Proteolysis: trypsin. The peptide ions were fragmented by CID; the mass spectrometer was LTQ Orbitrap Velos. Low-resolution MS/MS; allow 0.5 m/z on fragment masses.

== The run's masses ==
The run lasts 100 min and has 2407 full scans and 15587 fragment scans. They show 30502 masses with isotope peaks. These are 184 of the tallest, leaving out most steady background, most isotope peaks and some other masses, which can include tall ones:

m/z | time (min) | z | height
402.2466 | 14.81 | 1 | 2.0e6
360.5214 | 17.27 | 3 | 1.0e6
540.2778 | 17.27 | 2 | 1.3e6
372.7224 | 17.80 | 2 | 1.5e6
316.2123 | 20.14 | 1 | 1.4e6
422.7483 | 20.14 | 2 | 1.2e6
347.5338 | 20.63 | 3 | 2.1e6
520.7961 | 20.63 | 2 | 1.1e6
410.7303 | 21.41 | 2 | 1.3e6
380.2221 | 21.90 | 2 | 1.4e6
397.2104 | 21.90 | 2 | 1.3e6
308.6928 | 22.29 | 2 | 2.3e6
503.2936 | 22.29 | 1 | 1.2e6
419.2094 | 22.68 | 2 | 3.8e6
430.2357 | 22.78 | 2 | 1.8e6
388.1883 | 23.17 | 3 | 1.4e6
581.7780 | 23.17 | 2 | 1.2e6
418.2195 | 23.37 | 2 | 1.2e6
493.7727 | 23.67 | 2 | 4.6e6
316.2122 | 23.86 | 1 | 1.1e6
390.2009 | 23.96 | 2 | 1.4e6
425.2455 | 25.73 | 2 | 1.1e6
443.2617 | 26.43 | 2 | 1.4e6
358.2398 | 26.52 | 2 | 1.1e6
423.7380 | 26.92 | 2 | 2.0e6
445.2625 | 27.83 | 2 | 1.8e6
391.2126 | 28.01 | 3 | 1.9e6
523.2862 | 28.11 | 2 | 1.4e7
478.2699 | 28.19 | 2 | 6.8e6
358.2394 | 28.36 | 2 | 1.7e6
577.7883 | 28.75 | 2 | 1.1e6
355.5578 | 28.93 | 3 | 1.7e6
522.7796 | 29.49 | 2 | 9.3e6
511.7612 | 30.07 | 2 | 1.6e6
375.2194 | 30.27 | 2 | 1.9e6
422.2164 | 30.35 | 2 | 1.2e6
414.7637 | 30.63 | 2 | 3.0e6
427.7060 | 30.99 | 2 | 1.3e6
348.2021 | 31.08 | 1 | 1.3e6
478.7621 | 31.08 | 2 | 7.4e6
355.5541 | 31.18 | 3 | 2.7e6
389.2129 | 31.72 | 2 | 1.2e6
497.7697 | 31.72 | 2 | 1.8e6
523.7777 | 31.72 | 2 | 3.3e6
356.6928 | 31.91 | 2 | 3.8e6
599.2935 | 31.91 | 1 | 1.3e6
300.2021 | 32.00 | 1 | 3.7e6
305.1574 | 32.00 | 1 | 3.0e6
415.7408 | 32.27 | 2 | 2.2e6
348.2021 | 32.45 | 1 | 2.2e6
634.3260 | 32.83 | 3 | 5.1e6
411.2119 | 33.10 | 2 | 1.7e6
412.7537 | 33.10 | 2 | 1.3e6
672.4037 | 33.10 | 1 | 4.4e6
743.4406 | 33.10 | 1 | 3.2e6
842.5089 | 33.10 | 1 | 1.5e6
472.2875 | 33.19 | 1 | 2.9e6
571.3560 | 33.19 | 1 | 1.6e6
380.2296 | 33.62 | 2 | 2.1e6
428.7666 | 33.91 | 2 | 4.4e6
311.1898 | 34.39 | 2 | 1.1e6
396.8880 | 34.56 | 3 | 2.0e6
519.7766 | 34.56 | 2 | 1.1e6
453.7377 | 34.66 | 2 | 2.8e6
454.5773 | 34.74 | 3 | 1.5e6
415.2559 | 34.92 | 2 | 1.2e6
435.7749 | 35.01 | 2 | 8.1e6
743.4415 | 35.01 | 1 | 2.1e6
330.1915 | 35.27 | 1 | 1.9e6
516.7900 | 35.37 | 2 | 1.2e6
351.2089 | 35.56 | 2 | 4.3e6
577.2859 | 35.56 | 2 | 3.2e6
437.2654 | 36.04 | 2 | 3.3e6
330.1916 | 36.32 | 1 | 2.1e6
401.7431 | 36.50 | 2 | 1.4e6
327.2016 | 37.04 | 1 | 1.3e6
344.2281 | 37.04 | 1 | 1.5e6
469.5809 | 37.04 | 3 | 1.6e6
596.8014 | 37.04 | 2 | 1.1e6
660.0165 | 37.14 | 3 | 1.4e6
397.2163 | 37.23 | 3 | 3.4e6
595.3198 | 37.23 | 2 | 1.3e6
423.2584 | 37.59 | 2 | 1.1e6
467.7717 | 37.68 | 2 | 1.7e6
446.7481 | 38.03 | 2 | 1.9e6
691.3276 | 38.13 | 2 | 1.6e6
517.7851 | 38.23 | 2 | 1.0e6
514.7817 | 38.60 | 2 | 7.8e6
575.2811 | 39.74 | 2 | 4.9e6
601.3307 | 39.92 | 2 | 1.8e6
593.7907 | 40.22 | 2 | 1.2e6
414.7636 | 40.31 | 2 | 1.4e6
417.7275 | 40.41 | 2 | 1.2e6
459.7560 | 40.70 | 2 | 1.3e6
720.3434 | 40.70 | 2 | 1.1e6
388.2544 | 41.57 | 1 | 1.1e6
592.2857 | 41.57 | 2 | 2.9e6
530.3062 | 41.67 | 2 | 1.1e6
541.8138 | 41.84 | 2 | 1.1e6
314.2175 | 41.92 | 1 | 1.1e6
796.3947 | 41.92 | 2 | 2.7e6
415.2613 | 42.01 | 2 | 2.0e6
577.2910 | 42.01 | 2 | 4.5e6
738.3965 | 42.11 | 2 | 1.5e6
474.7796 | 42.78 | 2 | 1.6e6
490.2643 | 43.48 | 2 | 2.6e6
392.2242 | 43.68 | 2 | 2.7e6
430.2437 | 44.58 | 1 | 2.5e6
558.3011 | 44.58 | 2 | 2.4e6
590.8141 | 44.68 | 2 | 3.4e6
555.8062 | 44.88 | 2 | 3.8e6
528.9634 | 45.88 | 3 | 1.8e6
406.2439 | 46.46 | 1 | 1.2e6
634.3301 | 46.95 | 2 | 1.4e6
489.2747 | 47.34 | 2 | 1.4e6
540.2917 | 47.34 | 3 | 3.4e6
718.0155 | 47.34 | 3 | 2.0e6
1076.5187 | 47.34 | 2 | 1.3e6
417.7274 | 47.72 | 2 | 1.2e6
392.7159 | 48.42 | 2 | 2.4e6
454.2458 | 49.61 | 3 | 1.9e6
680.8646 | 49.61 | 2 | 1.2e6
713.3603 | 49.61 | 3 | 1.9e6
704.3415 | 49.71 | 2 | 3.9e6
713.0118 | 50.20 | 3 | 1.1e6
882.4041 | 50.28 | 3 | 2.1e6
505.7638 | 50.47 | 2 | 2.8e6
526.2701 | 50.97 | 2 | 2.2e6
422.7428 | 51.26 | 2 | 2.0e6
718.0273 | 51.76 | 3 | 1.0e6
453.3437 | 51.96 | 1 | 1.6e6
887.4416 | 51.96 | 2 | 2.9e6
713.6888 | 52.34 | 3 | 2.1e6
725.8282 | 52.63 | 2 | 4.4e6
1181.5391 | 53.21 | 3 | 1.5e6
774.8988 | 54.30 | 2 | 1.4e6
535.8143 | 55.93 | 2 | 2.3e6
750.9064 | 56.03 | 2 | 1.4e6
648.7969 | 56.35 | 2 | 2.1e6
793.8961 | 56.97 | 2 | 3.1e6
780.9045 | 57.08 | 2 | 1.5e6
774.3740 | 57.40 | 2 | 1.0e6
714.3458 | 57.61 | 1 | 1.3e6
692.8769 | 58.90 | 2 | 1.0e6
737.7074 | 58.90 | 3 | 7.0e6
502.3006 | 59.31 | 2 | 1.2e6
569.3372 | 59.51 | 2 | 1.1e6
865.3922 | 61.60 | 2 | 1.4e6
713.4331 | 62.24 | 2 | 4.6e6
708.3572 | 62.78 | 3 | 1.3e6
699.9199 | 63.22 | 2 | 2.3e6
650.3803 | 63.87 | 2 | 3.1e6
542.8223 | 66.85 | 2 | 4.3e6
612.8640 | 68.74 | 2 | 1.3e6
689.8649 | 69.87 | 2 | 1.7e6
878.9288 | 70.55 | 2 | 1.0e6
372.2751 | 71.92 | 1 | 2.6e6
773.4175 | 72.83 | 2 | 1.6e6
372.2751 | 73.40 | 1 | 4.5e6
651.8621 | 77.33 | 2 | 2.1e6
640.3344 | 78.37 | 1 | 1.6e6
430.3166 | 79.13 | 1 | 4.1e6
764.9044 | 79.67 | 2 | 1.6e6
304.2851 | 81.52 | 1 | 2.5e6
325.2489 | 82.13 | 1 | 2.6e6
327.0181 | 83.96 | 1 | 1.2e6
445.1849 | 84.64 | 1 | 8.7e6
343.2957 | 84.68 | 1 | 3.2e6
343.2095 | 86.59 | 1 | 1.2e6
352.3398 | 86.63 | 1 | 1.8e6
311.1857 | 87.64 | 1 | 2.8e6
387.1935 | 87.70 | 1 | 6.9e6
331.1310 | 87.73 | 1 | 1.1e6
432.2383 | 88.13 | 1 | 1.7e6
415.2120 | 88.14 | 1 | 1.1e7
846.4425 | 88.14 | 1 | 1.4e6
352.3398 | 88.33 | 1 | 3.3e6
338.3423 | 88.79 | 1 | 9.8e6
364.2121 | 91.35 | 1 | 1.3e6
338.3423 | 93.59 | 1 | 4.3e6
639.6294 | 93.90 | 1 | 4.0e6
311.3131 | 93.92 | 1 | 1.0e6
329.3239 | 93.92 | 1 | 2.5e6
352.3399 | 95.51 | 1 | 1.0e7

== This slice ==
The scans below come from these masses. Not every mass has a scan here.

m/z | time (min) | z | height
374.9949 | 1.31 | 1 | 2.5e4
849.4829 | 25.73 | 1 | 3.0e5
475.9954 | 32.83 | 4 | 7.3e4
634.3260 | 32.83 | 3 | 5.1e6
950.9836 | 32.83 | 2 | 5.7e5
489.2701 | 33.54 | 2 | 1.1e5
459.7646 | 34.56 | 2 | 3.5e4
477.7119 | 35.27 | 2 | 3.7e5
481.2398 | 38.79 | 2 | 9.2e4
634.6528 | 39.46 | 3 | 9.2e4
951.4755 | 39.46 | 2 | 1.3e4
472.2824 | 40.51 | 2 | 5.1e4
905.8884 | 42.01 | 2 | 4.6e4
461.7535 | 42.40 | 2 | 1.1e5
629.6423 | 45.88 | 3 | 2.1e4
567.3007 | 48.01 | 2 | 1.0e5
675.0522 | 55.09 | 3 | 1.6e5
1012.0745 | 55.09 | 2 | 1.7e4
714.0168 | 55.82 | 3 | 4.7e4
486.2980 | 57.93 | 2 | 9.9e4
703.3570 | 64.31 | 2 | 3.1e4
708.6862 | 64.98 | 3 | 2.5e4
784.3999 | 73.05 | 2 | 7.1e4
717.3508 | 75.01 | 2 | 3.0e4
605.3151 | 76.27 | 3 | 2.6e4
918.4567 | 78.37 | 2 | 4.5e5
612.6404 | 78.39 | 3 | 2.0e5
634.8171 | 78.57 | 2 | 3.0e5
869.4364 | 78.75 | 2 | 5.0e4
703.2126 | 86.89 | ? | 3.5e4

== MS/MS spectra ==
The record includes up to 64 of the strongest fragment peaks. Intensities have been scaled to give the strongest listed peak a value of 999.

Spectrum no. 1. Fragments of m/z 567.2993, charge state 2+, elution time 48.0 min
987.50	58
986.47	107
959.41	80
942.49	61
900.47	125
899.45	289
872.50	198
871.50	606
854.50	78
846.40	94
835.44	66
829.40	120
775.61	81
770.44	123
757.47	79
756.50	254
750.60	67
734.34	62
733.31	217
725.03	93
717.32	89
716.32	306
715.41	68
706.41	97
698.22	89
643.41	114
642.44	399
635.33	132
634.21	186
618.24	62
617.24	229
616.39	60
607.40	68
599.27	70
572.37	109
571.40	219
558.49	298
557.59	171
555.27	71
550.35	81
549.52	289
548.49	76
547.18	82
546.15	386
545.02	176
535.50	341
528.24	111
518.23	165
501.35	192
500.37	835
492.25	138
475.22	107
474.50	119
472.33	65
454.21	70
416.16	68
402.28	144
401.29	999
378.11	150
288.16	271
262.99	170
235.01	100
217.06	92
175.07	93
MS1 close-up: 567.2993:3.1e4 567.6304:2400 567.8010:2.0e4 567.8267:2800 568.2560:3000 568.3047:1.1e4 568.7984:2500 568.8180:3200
Identified fragments:
y1+ 175.07
y2+ 288.16
y3+ 401.29
y4+ 500.37
y5+ 571.40
y6+ 642.44
y7+ 756.50
y8+ 871.50
y9+ 986.47
b2+ 262.99
b3+ 378.11
b4+ 492.25
b6+ 634.21
b7+ 733.31
b8+ 846.40
b9+ 959.41
y8-NH3+ 854.50
b4-NH3+ 475.22
b5-NH3+ 546.15
b6-NH3+ 617.24
b7-H2O+ 715.41
b7-NH3+ 716.32
b8-NH3+ 829.40
b9-NH3+ 942.49
prec-H2O++ 558.49
y3+ M+1 402.28
y4+ M+1 501.35
b5-NH3+ M+1 547.18
y5+ M+1 572.37
b6-NH3+ M+1 618.24
y6+ M+1 643.41
b7-NH3+ M+1 717.32
b7+ M+1 734.34
y7+ M+1 757.47
y8+ M+1 872.50
y9+ M+1 987.50
Best hit: FDDNAAVIIR, probability 99%

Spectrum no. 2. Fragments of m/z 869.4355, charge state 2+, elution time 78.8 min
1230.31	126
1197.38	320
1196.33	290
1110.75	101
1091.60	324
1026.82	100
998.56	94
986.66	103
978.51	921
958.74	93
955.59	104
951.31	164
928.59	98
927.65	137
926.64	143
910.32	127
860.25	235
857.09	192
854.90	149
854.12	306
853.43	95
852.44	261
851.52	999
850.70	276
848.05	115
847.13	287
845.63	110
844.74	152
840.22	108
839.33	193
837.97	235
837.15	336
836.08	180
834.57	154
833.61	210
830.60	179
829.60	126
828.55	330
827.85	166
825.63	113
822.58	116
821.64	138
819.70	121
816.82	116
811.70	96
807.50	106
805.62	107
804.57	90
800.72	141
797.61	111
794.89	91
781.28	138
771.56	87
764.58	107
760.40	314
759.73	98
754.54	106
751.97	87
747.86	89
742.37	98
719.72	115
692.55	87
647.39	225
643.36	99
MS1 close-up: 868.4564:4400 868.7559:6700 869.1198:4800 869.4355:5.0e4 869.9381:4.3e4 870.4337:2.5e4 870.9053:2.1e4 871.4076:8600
Identified fragments: none
Best hit: no reliable match

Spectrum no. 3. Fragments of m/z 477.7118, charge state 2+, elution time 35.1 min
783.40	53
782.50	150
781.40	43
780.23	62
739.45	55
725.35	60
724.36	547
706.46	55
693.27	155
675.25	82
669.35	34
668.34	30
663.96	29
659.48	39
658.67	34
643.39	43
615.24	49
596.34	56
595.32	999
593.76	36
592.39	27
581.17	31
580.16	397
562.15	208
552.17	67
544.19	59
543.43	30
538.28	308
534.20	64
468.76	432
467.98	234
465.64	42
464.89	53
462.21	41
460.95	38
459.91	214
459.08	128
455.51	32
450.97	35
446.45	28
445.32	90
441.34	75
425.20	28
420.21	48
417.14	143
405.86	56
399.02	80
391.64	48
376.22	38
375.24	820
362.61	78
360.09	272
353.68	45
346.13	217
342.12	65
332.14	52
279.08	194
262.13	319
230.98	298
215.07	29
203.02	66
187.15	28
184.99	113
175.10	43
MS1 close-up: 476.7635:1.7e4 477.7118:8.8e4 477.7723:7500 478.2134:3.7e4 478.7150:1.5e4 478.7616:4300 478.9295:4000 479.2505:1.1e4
Identified fragments:
y1+ 175.10
y2+ 262.13
y3+ 375.24
y4+ 538.28
y5+ 595.32
y6+ 724.36
b2+ 230.98
b3+ 360.09
b4+ 417.14
b5+ 580.16
b6+ 693.27
b7+ 780.23
b3-H2O+ 342.12
b4-H2O+ 399.02
b5-H2O+ 562.15
b6-H2O+ 675.25
a2+ 203.02
a3+ 332.14
a5+ 552.17
prec-H2O++ 468.76
y3+ M+1 376.22
b5+ M+1 581.17
y5+ M+1 596.34
y6+ M+1 725.35
Best hit: DDEGYLSR, probability 99%

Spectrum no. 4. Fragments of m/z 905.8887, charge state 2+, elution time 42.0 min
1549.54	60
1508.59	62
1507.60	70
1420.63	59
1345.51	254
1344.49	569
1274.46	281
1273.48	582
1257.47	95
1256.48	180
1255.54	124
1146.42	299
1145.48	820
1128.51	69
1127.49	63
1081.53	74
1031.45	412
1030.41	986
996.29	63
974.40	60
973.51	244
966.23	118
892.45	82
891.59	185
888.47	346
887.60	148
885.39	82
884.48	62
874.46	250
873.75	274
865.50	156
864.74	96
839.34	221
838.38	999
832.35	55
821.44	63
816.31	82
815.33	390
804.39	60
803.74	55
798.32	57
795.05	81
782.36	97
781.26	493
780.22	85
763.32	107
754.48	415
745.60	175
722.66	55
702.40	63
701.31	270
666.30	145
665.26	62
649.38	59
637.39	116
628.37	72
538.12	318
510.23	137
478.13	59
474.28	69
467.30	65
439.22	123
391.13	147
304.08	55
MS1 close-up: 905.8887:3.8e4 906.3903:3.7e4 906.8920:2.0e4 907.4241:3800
Identified fragments:
y3+ 391.13
y4+ 538.12
y5+ 701.31
y6+ 815.33
y8+ 973.51
y9+ 1030.41
y10+ 1145.48
y11+ 1273.48
y11++ 637.39
y12+ 1344.49
y13+ 1507.60
y13++ 754.48
y14++ 803.74
y15++ 832.35
b3+ 304.08
b4+ 467.30
b6+ 666.30
b7+ 781.26
b8+ 838.38
b10+ 996.29
b13+ 1420.63
b14+ 1549.54
y6-NH3+ 798.32
y7-NH3+ 885.39
y8-H2O++ 478.13
y10-H2O+ 1127.49
y10-NH3+ 1128.51
y11-H2O++ 628.37
y14-H2O++ 795.05
b6-NH3+ 649.38
b7-H2O+ 763.32
b8-NH3+ 821.44
b12-H2O+ 1255.54
a4+ 439.22
a5+ 510.23
b12-NH3+ or y11-NH3+ 1256.48
y5+ M+1 702.40
b7+ M+1 782.36
y6+ M+1 816.31
b8+ M+1 839.34
y8+ M+1 974.40
y9+ M+1 1031.45
y10+ M+1 1146.42
y11+ M+1 1274.46
y12+ M+1 1345.51
y13+ M+1 1508.59
Best hit: FGVYAQDGASNYM[+15.9949]ESR, probability 99%

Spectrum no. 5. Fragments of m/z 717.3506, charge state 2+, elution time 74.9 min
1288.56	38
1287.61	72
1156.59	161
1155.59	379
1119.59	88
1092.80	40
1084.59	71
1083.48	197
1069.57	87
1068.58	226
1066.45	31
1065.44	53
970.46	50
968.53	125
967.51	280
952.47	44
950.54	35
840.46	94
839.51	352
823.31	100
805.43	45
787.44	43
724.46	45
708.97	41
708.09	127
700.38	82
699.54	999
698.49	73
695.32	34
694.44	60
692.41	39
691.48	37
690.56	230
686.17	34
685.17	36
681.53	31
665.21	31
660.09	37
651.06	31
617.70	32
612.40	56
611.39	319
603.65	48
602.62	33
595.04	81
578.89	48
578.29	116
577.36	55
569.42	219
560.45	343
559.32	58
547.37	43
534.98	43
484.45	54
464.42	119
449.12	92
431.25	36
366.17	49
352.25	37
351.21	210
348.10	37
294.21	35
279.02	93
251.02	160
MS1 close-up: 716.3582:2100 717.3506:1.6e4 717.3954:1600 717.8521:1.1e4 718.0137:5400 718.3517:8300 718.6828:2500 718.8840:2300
Identified fragments:
y2+ 294.21
y3+ 351.21
y4+ 464.42
y5+ 611.39
y6+ 724.46
y7+ 839.51
y8+ 967.51
y8++ 484.45
y9+ 1068.58
y10+ 1155.59
b2+ 279.02
b3+ 366.17
b5+ 595.04
b7+ 823.31
b8+ 970.46
b9+ 1083.48
b11+ 1287.61
y8-NH3+ 950.54
y10-H2O++ 569.42
b3-H2O+ 348.10
b4-H2O+ 449.12
b7-H2O+ 805.43
b8-H2O+ 952.47
b9-H2O+ 1065.44
a2+ 251.02
b5-NH3+ or y10++ 578.29
prec-H2O++ 708.09
y3+ M+1 352.25
y5+ M+1 612.40
y7+ M+1 840.46
y8+ M+1 968.53
y9+ M+1 1069.57
b9+ M+1 1084.59
y10+ M+1 1156.59
b11+ M+1 1288.56
Best hit: DYSTQDIFIGFK, probability 99%

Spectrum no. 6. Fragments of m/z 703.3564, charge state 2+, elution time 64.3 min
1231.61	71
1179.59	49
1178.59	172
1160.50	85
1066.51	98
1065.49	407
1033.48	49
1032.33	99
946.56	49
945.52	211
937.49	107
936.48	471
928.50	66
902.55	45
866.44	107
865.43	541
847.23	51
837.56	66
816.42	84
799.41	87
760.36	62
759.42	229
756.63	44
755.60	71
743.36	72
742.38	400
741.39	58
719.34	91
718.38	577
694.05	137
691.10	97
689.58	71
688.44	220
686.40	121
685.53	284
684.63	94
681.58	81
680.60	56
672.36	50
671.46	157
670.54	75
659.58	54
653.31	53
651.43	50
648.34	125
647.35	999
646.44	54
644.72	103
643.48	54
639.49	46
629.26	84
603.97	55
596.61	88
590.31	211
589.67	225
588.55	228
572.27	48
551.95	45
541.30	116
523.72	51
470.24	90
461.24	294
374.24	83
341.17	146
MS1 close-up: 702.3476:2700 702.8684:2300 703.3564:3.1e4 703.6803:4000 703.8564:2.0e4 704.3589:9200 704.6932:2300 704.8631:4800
Identified fragments:
y3+ 374.24
y4+ 461.24
y5+ 590.31
y6+ 647.35
y7+ 718.38
y8+ 865.43
y9+ 936.48
y10+ 1065.49
y11+ 1178.59
y12++ 646.44
b3+ 341.17
b4+ 470.24
b5+ 541.30
b6+ 688.44
b7+ 759.42
b8+ 816.42
b9+ 945.52
b11+ 1160.50
b12+ 1231.61
y5-H2O+ 572.27
b7-H2O+ 741.39
b7-NH3+ 742.38
b8-NH3+ 799.41
b9-NH3+ 928.50
y6+ M+1 648.34
b6+ M+1 689.58
y7+ M+1 719.34
b7-NH3+ M+1 743.36
b7+ M+1 760.36
y8+ M+1 866.44
y9+ M+1 937.49
b9+ M+1 946.56
y10+ M+1 1066.51
y11+ M+1 1179.59
Best hit: NLLEAFAGESQAR, probability 99%

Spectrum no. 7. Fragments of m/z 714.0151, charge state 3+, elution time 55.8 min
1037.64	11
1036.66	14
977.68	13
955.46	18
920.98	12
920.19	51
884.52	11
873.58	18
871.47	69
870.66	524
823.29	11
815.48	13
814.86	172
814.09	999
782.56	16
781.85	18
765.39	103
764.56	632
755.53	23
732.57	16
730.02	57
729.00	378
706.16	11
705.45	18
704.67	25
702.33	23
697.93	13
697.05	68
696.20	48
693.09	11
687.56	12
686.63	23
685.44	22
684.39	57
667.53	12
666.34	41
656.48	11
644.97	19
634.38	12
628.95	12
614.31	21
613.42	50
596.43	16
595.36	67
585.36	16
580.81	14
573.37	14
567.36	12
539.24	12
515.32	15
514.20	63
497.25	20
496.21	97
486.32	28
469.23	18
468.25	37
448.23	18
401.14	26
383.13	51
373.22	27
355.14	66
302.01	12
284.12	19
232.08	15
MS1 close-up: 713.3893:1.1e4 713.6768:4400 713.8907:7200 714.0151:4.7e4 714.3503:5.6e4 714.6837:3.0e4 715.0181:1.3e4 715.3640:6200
Identified fragments:
y14++ 729.00
y15++ 764.56
y16++ 814.09
y17++ 870.66
y18++ 920.19
b4+ 401.14
b5+ 514.20
b6+ 613.42
b7+ 684.39
y15-H2O++ 755.53
b4-H2O+ 383.13
b5-H2O+ 496.21
b6-H2O+ 595.36
b7-H2O+ 666.34
a4+ 373.22
b5-H2O+ M+1 497.25
b5+ M+1 515.32
b6-H2O+ M+1 596.43
b6+ M+1 614.31
b7-H2O+ M+1 667.53
b7+ M+1 685.44
Best hit: EGDVIVAPAGSIM[+15.9949]HLAN[+0.9840]TDGR, probability 95%

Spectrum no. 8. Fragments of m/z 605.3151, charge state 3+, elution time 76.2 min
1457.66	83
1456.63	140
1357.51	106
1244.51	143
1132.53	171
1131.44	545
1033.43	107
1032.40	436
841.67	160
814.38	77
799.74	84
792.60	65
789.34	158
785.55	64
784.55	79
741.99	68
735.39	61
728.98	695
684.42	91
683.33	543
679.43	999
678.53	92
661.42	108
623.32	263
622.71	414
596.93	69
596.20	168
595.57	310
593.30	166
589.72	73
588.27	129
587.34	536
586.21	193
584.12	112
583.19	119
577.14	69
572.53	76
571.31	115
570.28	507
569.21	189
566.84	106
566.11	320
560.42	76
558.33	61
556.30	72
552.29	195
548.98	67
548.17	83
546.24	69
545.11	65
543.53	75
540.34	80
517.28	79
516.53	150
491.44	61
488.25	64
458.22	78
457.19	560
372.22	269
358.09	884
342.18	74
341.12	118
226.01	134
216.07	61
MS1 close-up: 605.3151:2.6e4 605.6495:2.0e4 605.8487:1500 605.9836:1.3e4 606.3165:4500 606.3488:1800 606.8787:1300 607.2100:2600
Identified fragments:
y3+ 358.09
y4+ 457.19
y5+ 570.28
y6+ 683.33
b5+ 548.17
b7+ 789.34
b9++ 488.25
b10+ 1032.40
b10++ 516.53
b11+ 1131.44
b11++ 566.11
b12+ 1244.51
b12++ 622.71
b13+ 1357.51
b13++ 679.43
b14+ 1456.63
b14++ 728.98
b16++ 841.67
y3-NH3+ 341.12
y5-H2O+ 552.29
y4+ M+1 458.22
y5+ M+1 571.31
y6+ M+1 684.42
b10+ M+1 1033.43
b11+ M+1 1132.53
b14+ M+1 1457.66
Best hit: VFDGELQEGGVLIVPQN, probability 99%

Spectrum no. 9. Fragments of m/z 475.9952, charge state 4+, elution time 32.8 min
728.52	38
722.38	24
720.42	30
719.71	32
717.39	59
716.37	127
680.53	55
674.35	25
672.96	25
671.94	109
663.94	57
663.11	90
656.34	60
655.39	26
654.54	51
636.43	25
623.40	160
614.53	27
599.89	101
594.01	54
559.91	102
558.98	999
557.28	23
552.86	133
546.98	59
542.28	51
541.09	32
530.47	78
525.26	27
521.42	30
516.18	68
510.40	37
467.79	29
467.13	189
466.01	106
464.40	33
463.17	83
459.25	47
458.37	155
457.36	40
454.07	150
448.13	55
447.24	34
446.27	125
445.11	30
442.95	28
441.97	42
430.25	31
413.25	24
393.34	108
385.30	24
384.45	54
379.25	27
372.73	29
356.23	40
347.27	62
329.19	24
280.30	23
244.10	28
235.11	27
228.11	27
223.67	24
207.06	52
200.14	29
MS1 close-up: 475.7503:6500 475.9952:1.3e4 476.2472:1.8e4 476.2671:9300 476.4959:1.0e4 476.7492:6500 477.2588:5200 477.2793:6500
Identified fragments:
y3+ 347.27
y4+ 446.27
y9++ 466.01
y11++ 558.98
y12++ 623.40
y13+++ 454.07
b3+ 356.23
b4+ 413.25
b6+ 656.34
b7++ 393.34
b13++ 671.94
y4+ M+1 447.24
Best hit: NLQGENEGEDKGAIVTVK, probability 99%

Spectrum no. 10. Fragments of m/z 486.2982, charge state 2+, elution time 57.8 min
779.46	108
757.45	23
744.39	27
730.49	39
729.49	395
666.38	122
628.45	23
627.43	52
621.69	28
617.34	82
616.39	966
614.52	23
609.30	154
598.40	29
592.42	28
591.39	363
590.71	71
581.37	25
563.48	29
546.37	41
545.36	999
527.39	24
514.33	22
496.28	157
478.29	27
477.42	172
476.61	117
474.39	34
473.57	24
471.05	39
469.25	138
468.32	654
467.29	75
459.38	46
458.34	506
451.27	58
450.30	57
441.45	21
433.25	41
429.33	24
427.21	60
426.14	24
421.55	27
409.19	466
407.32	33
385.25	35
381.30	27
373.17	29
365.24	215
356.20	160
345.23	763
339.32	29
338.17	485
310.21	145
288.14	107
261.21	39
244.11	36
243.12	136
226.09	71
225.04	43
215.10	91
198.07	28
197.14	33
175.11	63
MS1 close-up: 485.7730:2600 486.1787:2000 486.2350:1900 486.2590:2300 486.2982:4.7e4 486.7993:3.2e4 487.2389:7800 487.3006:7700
Identified fragments:
y1+ 175.11
y2+ 288.14
y3+ 345.23
y4+ 458.34
y5+ 545.36
y6+ 616.39
y7+ 729.49
y7++ 365.24
b2+ 243.12
b3+ 356.20
b4+ 427.21
b5+ 514.33
b6+ 627.43
y5-H2O+ 527.39
y6-H2O+ 598.40
b2-H2O+ 225.04
b3-H2O+ 338.17
b4-H2O+ 409.19
b5-H2O+ 496.28
b6-H2O+ 609.30
b7-H2O+ 666.38
b8-H2O+ 779.46
a2+ 215.10
prec-H2O++ 477.42
y4+ M+1 459.38
y5+ M+1 546.37
y6+ M+1 617.34
b6+ M+1 628.45
y7+ M+1 730.49
Best hit: ELIASLGLR, probability 99%

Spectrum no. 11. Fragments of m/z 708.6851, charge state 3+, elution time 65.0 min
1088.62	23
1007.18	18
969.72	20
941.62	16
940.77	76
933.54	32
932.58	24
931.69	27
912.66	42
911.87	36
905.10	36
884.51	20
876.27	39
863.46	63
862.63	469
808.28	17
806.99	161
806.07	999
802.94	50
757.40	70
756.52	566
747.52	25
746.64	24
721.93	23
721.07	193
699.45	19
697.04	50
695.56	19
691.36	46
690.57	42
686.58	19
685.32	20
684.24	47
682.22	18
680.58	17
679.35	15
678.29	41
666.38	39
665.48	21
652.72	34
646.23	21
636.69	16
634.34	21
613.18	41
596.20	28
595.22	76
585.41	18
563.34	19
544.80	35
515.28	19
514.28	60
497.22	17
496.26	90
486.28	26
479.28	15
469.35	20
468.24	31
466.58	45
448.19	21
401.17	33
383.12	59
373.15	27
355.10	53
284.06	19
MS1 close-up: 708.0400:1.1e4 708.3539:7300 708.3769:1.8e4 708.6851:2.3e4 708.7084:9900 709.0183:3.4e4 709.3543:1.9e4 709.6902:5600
Against scan 7, the neutral mass is about 15.99 Da lighter. The peaks in common include scan 7's b4+, b5+, b6+ and b7+. Moved by the same mass, divided by the ion's charge: scan 7's y14++ to 721.07, y15++ to 756.52, y16++ to 806.07, y17++ to 862.63, y18++ to 911.87.
Identified fragments:
y4+ 448.19
y6+ 634.34
y14++ 721.07
y15++ 756.52
y16++ 806.07
y17++ 862.63
y18++ 911.87
b4+ 401.17
b5+ 514.28
b6+ 613.18
b7+ 684.24
b4-H2O+ 383.12
b5-H2O+ 496.26
b6-H2O+ 595.22
b5-H2O+ M+1 497.22
b5+ M+1 515.28
b6-H2O+ M+1 596.20
b7+ M+1 685.32
Best hit: EGDVIVAPAGSIMHLAN[+0.9840]TDGR, probability 98%

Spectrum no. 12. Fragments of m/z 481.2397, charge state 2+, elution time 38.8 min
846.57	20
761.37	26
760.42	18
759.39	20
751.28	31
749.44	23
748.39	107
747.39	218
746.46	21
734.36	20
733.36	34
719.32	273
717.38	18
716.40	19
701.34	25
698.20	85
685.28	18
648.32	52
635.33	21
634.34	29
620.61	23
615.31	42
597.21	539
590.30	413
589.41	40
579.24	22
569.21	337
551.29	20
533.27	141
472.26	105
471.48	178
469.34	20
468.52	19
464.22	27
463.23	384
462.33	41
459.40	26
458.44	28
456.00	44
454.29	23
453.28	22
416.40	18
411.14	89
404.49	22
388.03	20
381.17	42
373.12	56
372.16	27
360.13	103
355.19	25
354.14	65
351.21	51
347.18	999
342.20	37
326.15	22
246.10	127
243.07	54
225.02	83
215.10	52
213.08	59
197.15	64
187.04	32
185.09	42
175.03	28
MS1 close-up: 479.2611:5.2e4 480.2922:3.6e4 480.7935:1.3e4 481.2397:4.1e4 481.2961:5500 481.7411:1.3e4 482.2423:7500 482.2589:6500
Identified fragments:
y1+ 175.03
y2+ 246.10
y3+ 347.18
y4+ 533.27
y5+ 590.30
y6+ 719.32
y6++ 360.13
b2+ 243.07
b3+ 372.16
b5+ 615.31
b6+ 716.40
y6-H2O+ 701.34
b2-H2O+ 225.02
b3-H2O+ 354.14
b4-H2O+ 411.14
b5-H2O+ 597.21
b6-H2O+ 698.20
a2+ 215.10
a7+ 759.39
Best hit: EIEGWTAR, probability 98%

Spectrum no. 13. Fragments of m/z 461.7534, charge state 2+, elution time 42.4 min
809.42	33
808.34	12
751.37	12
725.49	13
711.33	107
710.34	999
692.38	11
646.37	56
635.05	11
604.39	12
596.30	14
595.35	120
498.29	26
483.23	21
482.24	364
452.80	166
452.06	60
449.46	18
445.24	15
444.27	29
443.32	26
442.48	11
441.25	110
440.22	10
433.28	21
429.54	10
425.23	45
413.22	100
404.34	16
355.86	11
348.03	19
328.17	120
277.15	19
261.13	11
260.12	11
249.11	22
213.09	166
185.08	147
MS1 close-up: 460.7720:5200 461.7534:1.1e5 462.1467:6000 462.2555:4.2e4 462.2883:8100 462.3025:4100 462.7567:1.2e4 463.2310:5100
Identified fragments:
y3+ 425.23
y4+ 482.24
y5+ 595.35
y6+ 710.34
y7+ 809.42
b2+ 213.09
b3+ 328.17
b4+ 441.25
b5+ 498.29
a2+ 185.08
a4+ 413.22
prec-H2O++ 452.80
y4+ M+1 483.23
y5+ M+1 596.30
y6+ M+1 711.33
Best hit: LVDIGSYR, probability 99%

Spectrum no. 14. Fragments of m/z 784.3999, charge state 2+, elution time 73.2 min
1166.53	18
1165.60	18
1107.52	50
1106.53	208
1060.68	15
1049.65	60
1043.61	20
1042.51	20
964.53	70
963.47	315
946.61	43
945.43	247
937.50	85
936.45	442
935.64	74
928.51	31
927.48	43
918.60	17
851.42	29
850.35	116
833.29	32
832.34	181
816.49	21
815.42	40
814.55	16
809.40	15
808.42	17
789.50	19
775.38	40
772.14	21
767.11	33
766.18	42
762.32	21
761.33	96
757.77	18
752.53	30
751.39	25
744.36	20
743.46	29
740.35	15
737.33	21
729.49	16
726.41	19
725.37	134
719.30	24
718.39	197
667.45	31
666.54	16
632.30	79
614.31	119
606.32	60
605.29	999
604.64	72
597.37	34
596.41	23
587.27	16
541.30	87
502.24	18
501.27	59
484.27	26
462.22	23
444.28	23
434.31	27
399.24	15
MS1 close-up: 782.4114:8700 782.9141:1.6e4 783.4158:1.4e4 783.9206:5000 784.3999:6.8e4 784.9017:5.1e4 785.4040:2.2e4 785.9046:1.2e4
Identified fragments:
y5+ 605.29
y6+ 718.39
y8+ 936.45
y9+ 1049.65
y10+ 1106.53
y13++ 667.45
b5+ 462.22
b7+ 632.30
b9+ 850.35
b10+ 963.47
b5-H2O+ 444.28
b6-H2O+ 501.27
b7-H2O+ 614.31
b8-H2O+ 761.33
b9-H2O+ 832.34
b10-H2O+ 945.43
b11-H2O+ 1042.51
a5+ 434.31
a8+ 751.39
prec-H2O++ 775.38
b6-H2O+ M+1 502.24
y5+ M+1 606.32
y6+ M+1 719.30
b8-H2O+ M+1 762.32
b9-H2O+ M+1 833.29
b9+ M+1 851.42
y8+ M+1 937.50
b10-H2O+ M+1 946.61
b10+ M+1 964.53
y10+ M+1 1107.52
Best hit: SFGGIGIFAIPEM[+15.9949]GR, probability 99%

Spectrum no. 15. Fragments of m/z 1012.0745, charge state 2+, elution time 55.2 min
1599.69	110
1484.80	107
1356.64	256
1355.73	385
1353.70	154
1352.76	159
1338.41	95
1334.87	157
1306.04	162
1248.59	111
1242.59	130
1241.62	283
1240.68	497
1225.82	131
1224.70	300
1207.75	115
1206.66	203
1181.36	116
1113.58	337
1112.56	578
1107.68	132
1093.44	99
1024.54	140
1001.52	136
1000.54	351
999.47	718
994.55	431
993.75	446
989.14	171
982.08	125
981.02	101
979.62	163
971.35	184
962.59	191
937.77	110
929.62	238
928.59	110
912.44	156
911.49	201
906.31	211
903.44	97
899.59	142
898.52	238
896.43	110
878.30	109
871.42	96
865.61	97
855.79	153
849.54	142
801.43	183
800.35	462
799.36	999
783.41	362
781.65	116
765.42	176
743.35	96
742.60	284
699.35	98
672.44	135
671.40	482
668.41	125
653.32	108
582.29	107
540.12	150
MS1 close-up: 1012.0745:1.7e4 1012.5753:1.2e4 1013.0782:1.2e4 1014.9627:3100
Identified fragments:
y7+ 671.40
y9+ 799.36
y10+ 898.52
y11+ 999.47
y12+ 1112.56
y14+ 1240.68
y15+ 1355.73
y16++ 742.60
y18++ 849.54
y20++ 962.59
b6+ 668.41
b7+ 783.41
b9+ 911.49
b10+ 1024.54
b12+ 1224.70
b14+ 1352.76
y7-H2O+ 653.32
b7-H2O+ 765.42
b11-H2O+ 1107.68
b12-H2O+ 1206.66
y7+ M+1 672.44
y9+ M+1 800.35
y10+ M+1 899.59
y11+ M+1 1000.54
y12+ M+1 1113.58
b12-H2O+ M+1 1207.75
b12+ M+1 1225.82
y14+ M+1 1241.62
b14+ M+1 1353.70
y15+ M+1 1356.64
Best hit: VLLVDKDGAITVGAPAVEGAK, probability 99%

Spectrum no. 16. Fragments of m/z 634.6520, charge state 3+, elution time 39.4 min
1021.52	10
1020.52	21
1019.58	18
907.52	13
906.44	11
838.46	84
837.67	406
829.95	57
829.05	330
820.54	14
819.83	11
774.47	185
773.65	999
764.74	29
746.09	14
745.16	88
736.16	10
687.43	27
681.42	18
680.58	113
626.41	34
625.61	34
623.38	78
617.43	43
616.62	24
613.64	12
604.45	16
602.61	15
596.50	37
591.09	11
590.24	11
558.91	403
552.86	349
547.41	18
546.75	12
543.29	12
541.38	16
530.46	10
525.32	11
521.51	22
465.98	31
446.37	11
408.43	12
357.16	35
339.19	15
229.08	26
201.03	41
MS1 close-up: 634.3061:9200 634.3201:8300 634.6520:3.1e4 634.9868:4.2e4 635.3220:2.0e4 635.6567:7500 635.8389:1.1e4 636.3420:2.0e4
Identified fragments:
y7+ 687.43
y9++ 465.98
y12++ 623.38
y13++ 680.58
y14++ 745.16
y15++ 773.65
y16++ 837.67
y17+++ 596.50
b2+ 229.08
b3+ 357.16
b16++ 829.05
y10-H2O++ 521.51
a2+ 201.03
y11++ or y16+++ 558.91
Best hit: N[+0.9840]LQGENEGEDKGAIVTVK, probability 90% or NLQ[+0.9840]GENEGEDKGAIVTVK, probability 5%
The peaks do not settle the modification site.

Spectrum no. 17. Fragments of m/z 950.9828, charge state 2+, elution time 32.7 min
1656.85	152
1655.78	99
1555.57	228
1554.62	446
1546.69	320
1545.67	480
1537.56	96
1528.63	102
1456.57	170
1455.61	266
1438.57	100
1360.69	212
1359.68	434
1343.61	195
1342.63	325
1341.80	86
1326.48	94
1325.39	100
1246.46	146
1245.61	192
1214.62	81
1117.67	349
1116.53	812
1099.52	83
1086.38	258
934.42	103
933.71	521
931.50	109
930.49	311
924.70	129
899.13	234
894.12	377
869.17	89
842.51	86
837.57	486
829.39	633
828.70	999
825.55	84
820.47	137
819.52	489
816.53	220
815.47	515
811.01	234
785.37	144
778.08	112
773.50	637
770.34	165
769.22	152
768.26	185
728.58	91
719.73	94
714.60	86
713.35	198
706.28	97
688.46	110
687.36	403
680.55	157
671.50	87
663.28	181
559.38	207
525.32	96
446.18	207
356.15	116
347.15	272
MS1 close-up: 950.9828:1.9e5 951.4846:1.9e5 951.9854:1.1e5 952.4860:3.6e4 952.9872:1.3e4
Same neutral mass as scan 9, at another charge and at about the same time. The peaks in common include that scan's b3+, y3+ and y4+.
Identified fragments:
y3+ 347.15
y4+ 446.18
y5+ 559.38
y7+ 687.36
y8+ 815.47
y9+ 930.49
y11+ 1116.53
y12+ 1245.61
y13+ 1359.68
y13++ 680.55
y15+ 1545.67
y15++ 773.50
y16++ 837.57
y17++ 894.12
b3+ 356.15
b7+ 785.37
b10+ 1086.38
b14+ 1455.61
b15+ 1554.62
y11-NH3+ 1099.52
b7-NH3+ 768.26
b14-NH3+ 1438.57
b15-NH3+ 1537.56
b13+ or y13-NH3+ 1342.63
b16+ or y16-H2O+ 1655.78
y7+ M+1 688.46
y8+ M+1 816.53
y9+ M+1 931.50
y11+ M+1 1117.67
y12+ M+1 1246.46
y13+ M+1 1360.69
b14+ M+1 1456.57
y15+ M+1 1546.69
b15+ M+1 1555.57
Best hit: NLQGENEGEDKGAIVTVK, probability 99%

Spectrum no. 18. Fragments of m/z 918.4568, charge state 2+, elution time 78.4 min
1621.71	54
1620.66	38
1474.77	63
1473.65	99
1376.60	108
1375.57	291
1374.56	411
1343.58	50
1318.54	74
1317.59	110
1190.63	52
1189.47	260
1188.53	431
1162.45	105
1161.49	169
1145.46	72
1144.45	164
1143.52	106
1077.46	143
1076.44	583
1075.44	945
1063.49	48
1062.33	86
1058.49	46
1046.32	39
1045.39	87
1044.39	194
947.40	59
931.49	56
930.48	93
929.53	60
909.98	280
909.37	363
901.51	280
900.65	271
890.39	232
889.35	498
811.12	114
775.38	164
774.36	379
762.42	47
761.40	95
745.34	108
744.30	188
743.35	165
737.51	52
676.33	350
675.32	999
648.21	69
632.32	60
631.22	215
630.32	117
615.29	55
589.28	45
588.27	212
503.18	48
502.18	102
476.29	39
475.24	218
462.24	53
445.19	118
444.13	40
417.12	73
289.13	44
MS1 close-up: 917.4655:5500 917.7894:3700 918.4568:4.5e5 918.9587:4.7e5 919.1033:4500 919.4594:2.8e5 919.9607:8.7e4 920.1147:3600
Identified fragments:
y2+ 289.13
y3+ 475.24
y4+ 588.27
y5+ 675.32
y6+ 774.36
y7+ 889.35
y8+ 1075.44
y9+ 1188.53
y10+ 1317.59
y11+ 1374.56
y12+ 1473.65
y12++ 737.51
y13+ 1620.66
y13++ 811.12
b4+ 462.24
b6+ 648.21
b7+ 761.40
b8+ 947.40
b9+ 1062.33
b10+ 1161.49
y8-NH3+ 1058.49
b4-H2O+ 444.13
b4-NH3+ 445.19
b5-NH3+ 502.18
b6-H2O+ 630.32
b6-NH3+ 631.22
b7-H2O+ 743.35
b7-NH3+ 744.30
b8-H2O+ 929.53
b9-H2O+ 1044.39
b10-H2O+ 1143.52
b10-NH3+ 1144.45
b12-H2O+ 1343.58
prec-H2O++ 909.37
y3+ M+1 476.29
y4+ M+1 589.28
b6-NH3+ M+1 632.32
y5+ M+1 676.33
b7-NH3+ M+1 745.34
b7+ M+1 762.42
y6+ M+1 775.38
y7+ M+1 890.39
b9+ M+1 1063.49
y8+ M+1 1076.44
b10-NH3+ M+1 1145.46
b10+ M+1 1162.45
y9+ M+1 1189.47
y10+ M+1 1318.54
y11+ M+1 1375.57
y12+ M+1 1474.77
Best hit: QSFVGEIWDVSLWNR, probability 99%

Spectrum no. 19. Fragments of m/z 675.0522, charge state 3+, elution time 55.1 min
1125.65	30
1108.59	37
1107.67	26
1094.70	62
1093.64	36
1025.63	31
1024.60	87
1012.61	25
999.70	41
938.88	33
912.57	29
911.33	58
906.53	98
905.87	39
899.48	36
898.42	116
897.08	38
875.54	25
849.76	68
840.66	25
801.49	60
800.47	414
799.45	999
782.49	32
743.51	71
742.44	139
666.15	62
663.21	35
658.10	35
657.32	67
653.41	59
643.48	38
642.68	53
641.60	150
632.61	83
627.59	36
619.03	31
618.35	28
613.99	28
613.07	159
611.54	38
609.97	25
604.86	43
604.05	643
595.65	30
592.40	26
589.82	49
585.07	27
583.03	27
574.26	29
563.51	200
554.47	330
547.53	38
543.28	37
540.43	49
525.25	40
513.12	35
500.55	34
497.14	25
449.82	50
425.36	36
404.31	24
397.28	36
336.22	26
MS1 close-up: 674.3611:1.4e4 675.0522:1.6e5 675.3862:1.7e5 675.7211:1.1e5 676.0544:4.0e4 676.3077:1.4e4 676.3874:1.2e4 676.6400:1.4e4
Same neutral mass as scan 15, in a different charge state and at about the same time. Recurring here: scan 15's b10+, y9+, y10+ and y11+.
Identified fragments:
y4+ 404.31
y6+ 574.26
y8+ 742.44
y9+ 799.45
y10+ 898.42
y10++ 449.82
y11+ 999.70
y13++ 592.40
b4+ 425.36
b5+ 540.43
b10+ 1024.60
b11+ 1125.65
b11++ 563.51
b12++ 613.07
b13++ 641.60
y7-H2O+ 653.41
b11-H2O++ 554.47
b12-H2O++ 604.05
b13-H2O++ 632.61
y8+ M+1 743.51
y9+ M+1 800.47
y10+ M+1 899.48
b10+ M+1 1025.63
Best hit: VLLVDKDGAITVGAPAVEGAK, probability 99%

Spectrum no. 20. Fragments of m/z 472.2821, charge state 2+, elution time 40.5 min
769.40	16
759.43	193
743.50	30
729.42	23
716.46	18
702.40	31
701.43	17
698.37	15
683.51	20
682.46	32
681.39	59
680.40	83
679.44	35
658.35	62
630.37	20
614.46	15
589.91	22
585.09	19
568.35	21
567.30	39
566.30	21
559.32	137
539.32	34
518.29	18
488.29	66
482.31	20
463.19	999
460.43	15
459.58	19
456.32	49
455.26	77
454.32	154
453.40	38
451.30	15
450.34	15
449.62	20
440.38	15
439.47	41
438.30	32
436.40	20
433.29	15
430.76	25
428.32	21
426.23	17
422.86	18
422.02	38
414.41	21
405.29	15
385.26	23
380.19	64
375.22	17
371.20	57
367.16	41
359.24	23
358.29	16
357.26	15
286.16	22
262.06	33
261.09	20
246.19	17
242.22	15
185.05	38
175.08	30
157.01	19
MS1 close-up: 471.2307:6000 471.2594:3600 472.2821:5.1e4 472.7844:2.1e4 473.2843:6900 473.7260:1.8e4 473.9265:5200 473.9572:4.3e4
Identified fragments:
y1+ 175.08
y3+ 359.24
y4+ 488.29
y5+ 559.32
y6+ 658.35
y7+ 759.43
y7++ 380.19
b2+ 185.05
b3+ 286.16
b4+ 385.26
b5+ 456.32
b4-H2O+ 367.16
b5-H2O+ 438.30
b6-H2O+ 567.30
b7-H2O+ 680.40
prec-H2O++ 463.19
Best hit: ALTVAEIAR, probability 99%

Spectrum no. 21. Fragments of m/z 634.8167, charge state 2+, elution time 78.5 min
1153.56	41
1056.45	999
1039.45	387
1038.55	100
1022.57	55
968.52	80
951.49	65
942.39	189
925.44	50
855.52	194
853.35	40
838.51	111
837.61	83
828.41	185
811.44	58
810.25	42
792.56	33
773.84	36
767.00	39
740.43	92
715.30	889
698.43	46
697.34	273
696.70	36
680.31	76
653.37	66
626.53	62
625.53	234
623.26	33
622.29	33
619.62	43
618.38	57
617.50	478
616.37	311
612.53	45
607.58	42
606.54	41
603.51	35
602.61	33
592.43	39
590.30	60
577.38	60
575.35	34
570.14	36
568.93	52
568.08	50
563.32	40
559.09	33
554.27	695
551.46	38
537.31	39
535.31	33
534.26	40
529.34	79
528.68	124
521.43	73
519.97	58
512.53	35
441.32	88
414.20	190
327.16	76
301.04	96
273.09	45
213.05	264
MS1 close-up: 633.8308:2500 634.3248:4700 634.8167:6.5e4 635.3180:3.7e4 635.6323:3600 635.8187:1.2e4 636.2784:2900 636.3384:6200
Identified fragments:
y2+ 213.05
y3+ 327.16
y4+ 441.32
y5+ 554.27
y6+ 653.37
y7+ 740.43
y8+ 855.52
y9+ 968.52
b2+ 301.04
b3+ 414.20
b4+ 529.34
b5+ 616.37
b6+ 715.30
b7+ 828.41
b8+ 942.39
b9+ 1056.45
b10+ 1153.56
y5-NH3+ 537.31
y9-NH3+ 951.49
b6-H2O+ 697.34
b7-NH3+ 811.44
b8-NH3+ 925.44
b9-H2O+ 1038.55
b9-NH3+ 1039.45
a2+ 273.09
Best hit: NWIDSVLNNPP, probability 99%

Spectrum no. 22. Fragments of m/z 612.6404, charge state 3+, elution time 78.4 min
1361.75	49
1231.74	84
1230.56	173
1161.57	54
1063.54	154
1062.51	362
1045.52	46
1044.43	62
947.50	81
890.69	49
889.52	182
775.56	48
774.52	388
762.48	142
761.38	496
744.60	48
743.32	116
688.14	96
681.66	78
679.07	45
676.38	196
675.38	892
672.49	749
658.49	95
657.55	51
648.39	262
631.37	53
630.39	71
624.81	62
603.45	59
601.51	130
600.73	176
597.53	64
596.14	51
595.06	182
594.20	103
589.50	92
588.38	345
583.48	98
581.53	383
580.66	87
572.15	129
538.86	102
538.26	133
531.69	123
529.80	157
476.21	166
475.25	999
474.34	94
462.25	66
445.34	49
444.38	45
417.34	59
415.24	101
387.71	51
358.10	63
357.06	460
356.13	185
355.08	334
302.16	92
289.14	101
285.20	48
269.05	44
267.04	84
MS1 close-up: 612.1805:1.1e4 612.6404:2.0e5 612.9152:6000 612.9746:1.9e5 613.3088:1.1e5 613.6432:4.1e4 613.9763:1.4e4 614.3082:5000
The same neutral mass as scan 18, in a different charge state and at about the same time. Recurring here: scan 18's b8+, b9+, b10+, y2+, y3+, y4+, y5+ and y7+.
Identified fragments:
y2+ 289.14
y3+ 475.25
y4+ 588.38
y5+ 675.38
y6++ 387.71
y7+ 889.52
y8++ 538.26
y9++ 595.06
y11++ 688.14
b4+ 462.25
b6+ 648.39
b7+ 761.38
b8+ 947.50
b8++ 474.34
b9+ 1062.51
b9++ 531.69
b10+ 1161.57
b10++ 581.53
b11++ 624.81
b12+ 1361.75
b12++ 681.66
y11-H2O++ 679.07
b4-H2O+ 444.38
b6-H2O+ 630.39
b9-H2O+ 1044.43
b12-H2O++ 672.49
y6+ or b13++ 774.52
y3+ M+1 476.21
y4+ M+1 589.50
y5+ M+1 676.38
b7+ M+1 762.48
y7+ M+1 890.69
b9+ M+1 1063.54
Best hit: QSFVGEIWDVSLWNR, probability 99%

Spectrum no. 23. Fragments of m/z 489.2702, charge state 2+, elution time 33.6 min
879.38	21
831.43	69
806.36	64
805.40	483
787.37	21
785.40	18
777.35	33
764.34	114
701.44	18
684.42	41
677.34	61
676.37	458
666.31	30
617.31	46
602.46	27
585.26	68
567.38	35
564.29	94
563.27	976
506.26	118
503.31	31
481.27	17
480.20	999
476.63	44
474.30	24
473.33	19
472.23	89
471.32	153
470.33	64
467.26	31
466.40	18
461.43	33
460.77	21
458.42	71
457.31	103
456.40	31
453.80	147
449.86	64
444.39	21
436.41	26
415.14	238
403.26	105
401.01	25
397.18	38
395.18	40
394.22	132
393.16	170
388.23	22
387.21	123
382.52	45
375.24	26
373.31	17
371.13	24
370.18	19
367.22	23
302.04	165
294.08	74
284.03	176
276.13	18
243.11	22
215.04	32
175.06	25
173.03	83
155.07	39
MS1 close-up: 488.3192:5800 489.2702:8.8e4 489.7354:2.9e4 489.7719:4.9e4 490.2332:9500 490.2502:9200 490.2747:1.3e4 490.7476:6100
Identified fragments:
y2+ 294.08
y3+ 393.16
y4+ 506.26
y5+ 563.27
y6+ 676.37
y7+ 805.40
y7++ 403.26
y8++ 453.80
b2+ 173.03
b3+ 302.04
b4+ 415.14
b5+ 472.23
b6+ 585.26
b7+ 684.42
b8+ 831.43
y2-H2O+ 276.13
y3-H2O+ 375.24
y7-H2O+ 787.37
b2-H2O+ 155.07
b3-H2O+ 284.03
b4-H2O+ 397.18
b7-H2O+ 666.31
a4+ 387.21
prec-H2O++ 480.20
b5+ M+1 473.33
y5+ M+1 564.29
y6+ M+1 677.34
y7+ M+1 806.36
Best hit: ATEIGIVM[+15.9949]K, probability 99%

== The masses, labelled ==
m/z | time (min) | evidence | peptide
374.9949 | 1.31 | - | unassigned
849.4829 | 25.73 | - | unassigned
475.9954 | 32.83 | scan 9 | NLQGENEGEDKGAIVTVK
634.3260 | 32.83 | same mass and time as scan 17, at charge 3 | NLQGENEGEDKGAIVTVK
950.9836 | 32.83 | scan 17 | NLQGENEGEDKGAIVTVK
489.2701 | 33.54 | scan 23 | ATEIGIVM[+15.9949]K
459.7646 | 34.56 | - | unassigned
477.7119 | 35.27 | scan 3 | DDEGYLSR
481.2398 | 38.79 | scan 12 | EIEGWTAR
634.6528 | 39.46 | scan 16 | N[+0.9840]LQGENEGEDKGAIVTVK (site uncertain)
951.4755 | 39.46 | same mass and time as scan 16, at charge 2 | N[+0.9840]LQGENEGEDKGAIVTVK (site uncertain)
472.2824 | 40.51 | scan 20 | ALTVAEIAR
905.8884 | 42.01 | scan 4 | FGVYAQDGASNYM[+15.9949]ESR
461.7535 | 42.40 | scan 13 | LVDIGSYR
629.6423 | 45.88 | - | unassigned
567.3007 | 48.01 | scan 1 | FDDNAAVIIR
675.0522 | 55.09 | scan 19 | VLLVDKDGAITVGAPAVEGAK
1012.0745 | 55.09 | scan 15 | VLLVDKDGAITVGAPAVEGAK
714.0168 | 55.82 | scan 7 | EGDVIVAPAGSIM[+15.9949]HLAN[+0.9840]TDGR
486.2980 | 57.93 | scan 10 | ELIASLGLR
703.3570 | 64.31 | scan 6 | NLLEAFAGESQAR
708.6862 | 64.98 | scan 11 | EGDVIVAPAGSIMHLAN[+0.9840]TDGR
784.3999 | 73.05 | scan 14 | SFGGIGIFAIPEM[+15.9949]GR
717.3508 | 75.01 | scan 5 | DYSTQDIFIGFK
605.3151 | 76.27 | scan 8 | VFDGELQEGGVLIVPQN
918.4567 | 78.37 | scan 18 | QSFVGEIWDVSLWNR
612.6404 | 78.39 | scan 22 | QSFVGEIWDVSLWNR
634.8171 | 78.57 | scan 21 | NWIDSVLNNPP
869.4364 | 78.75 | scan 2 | unassigned
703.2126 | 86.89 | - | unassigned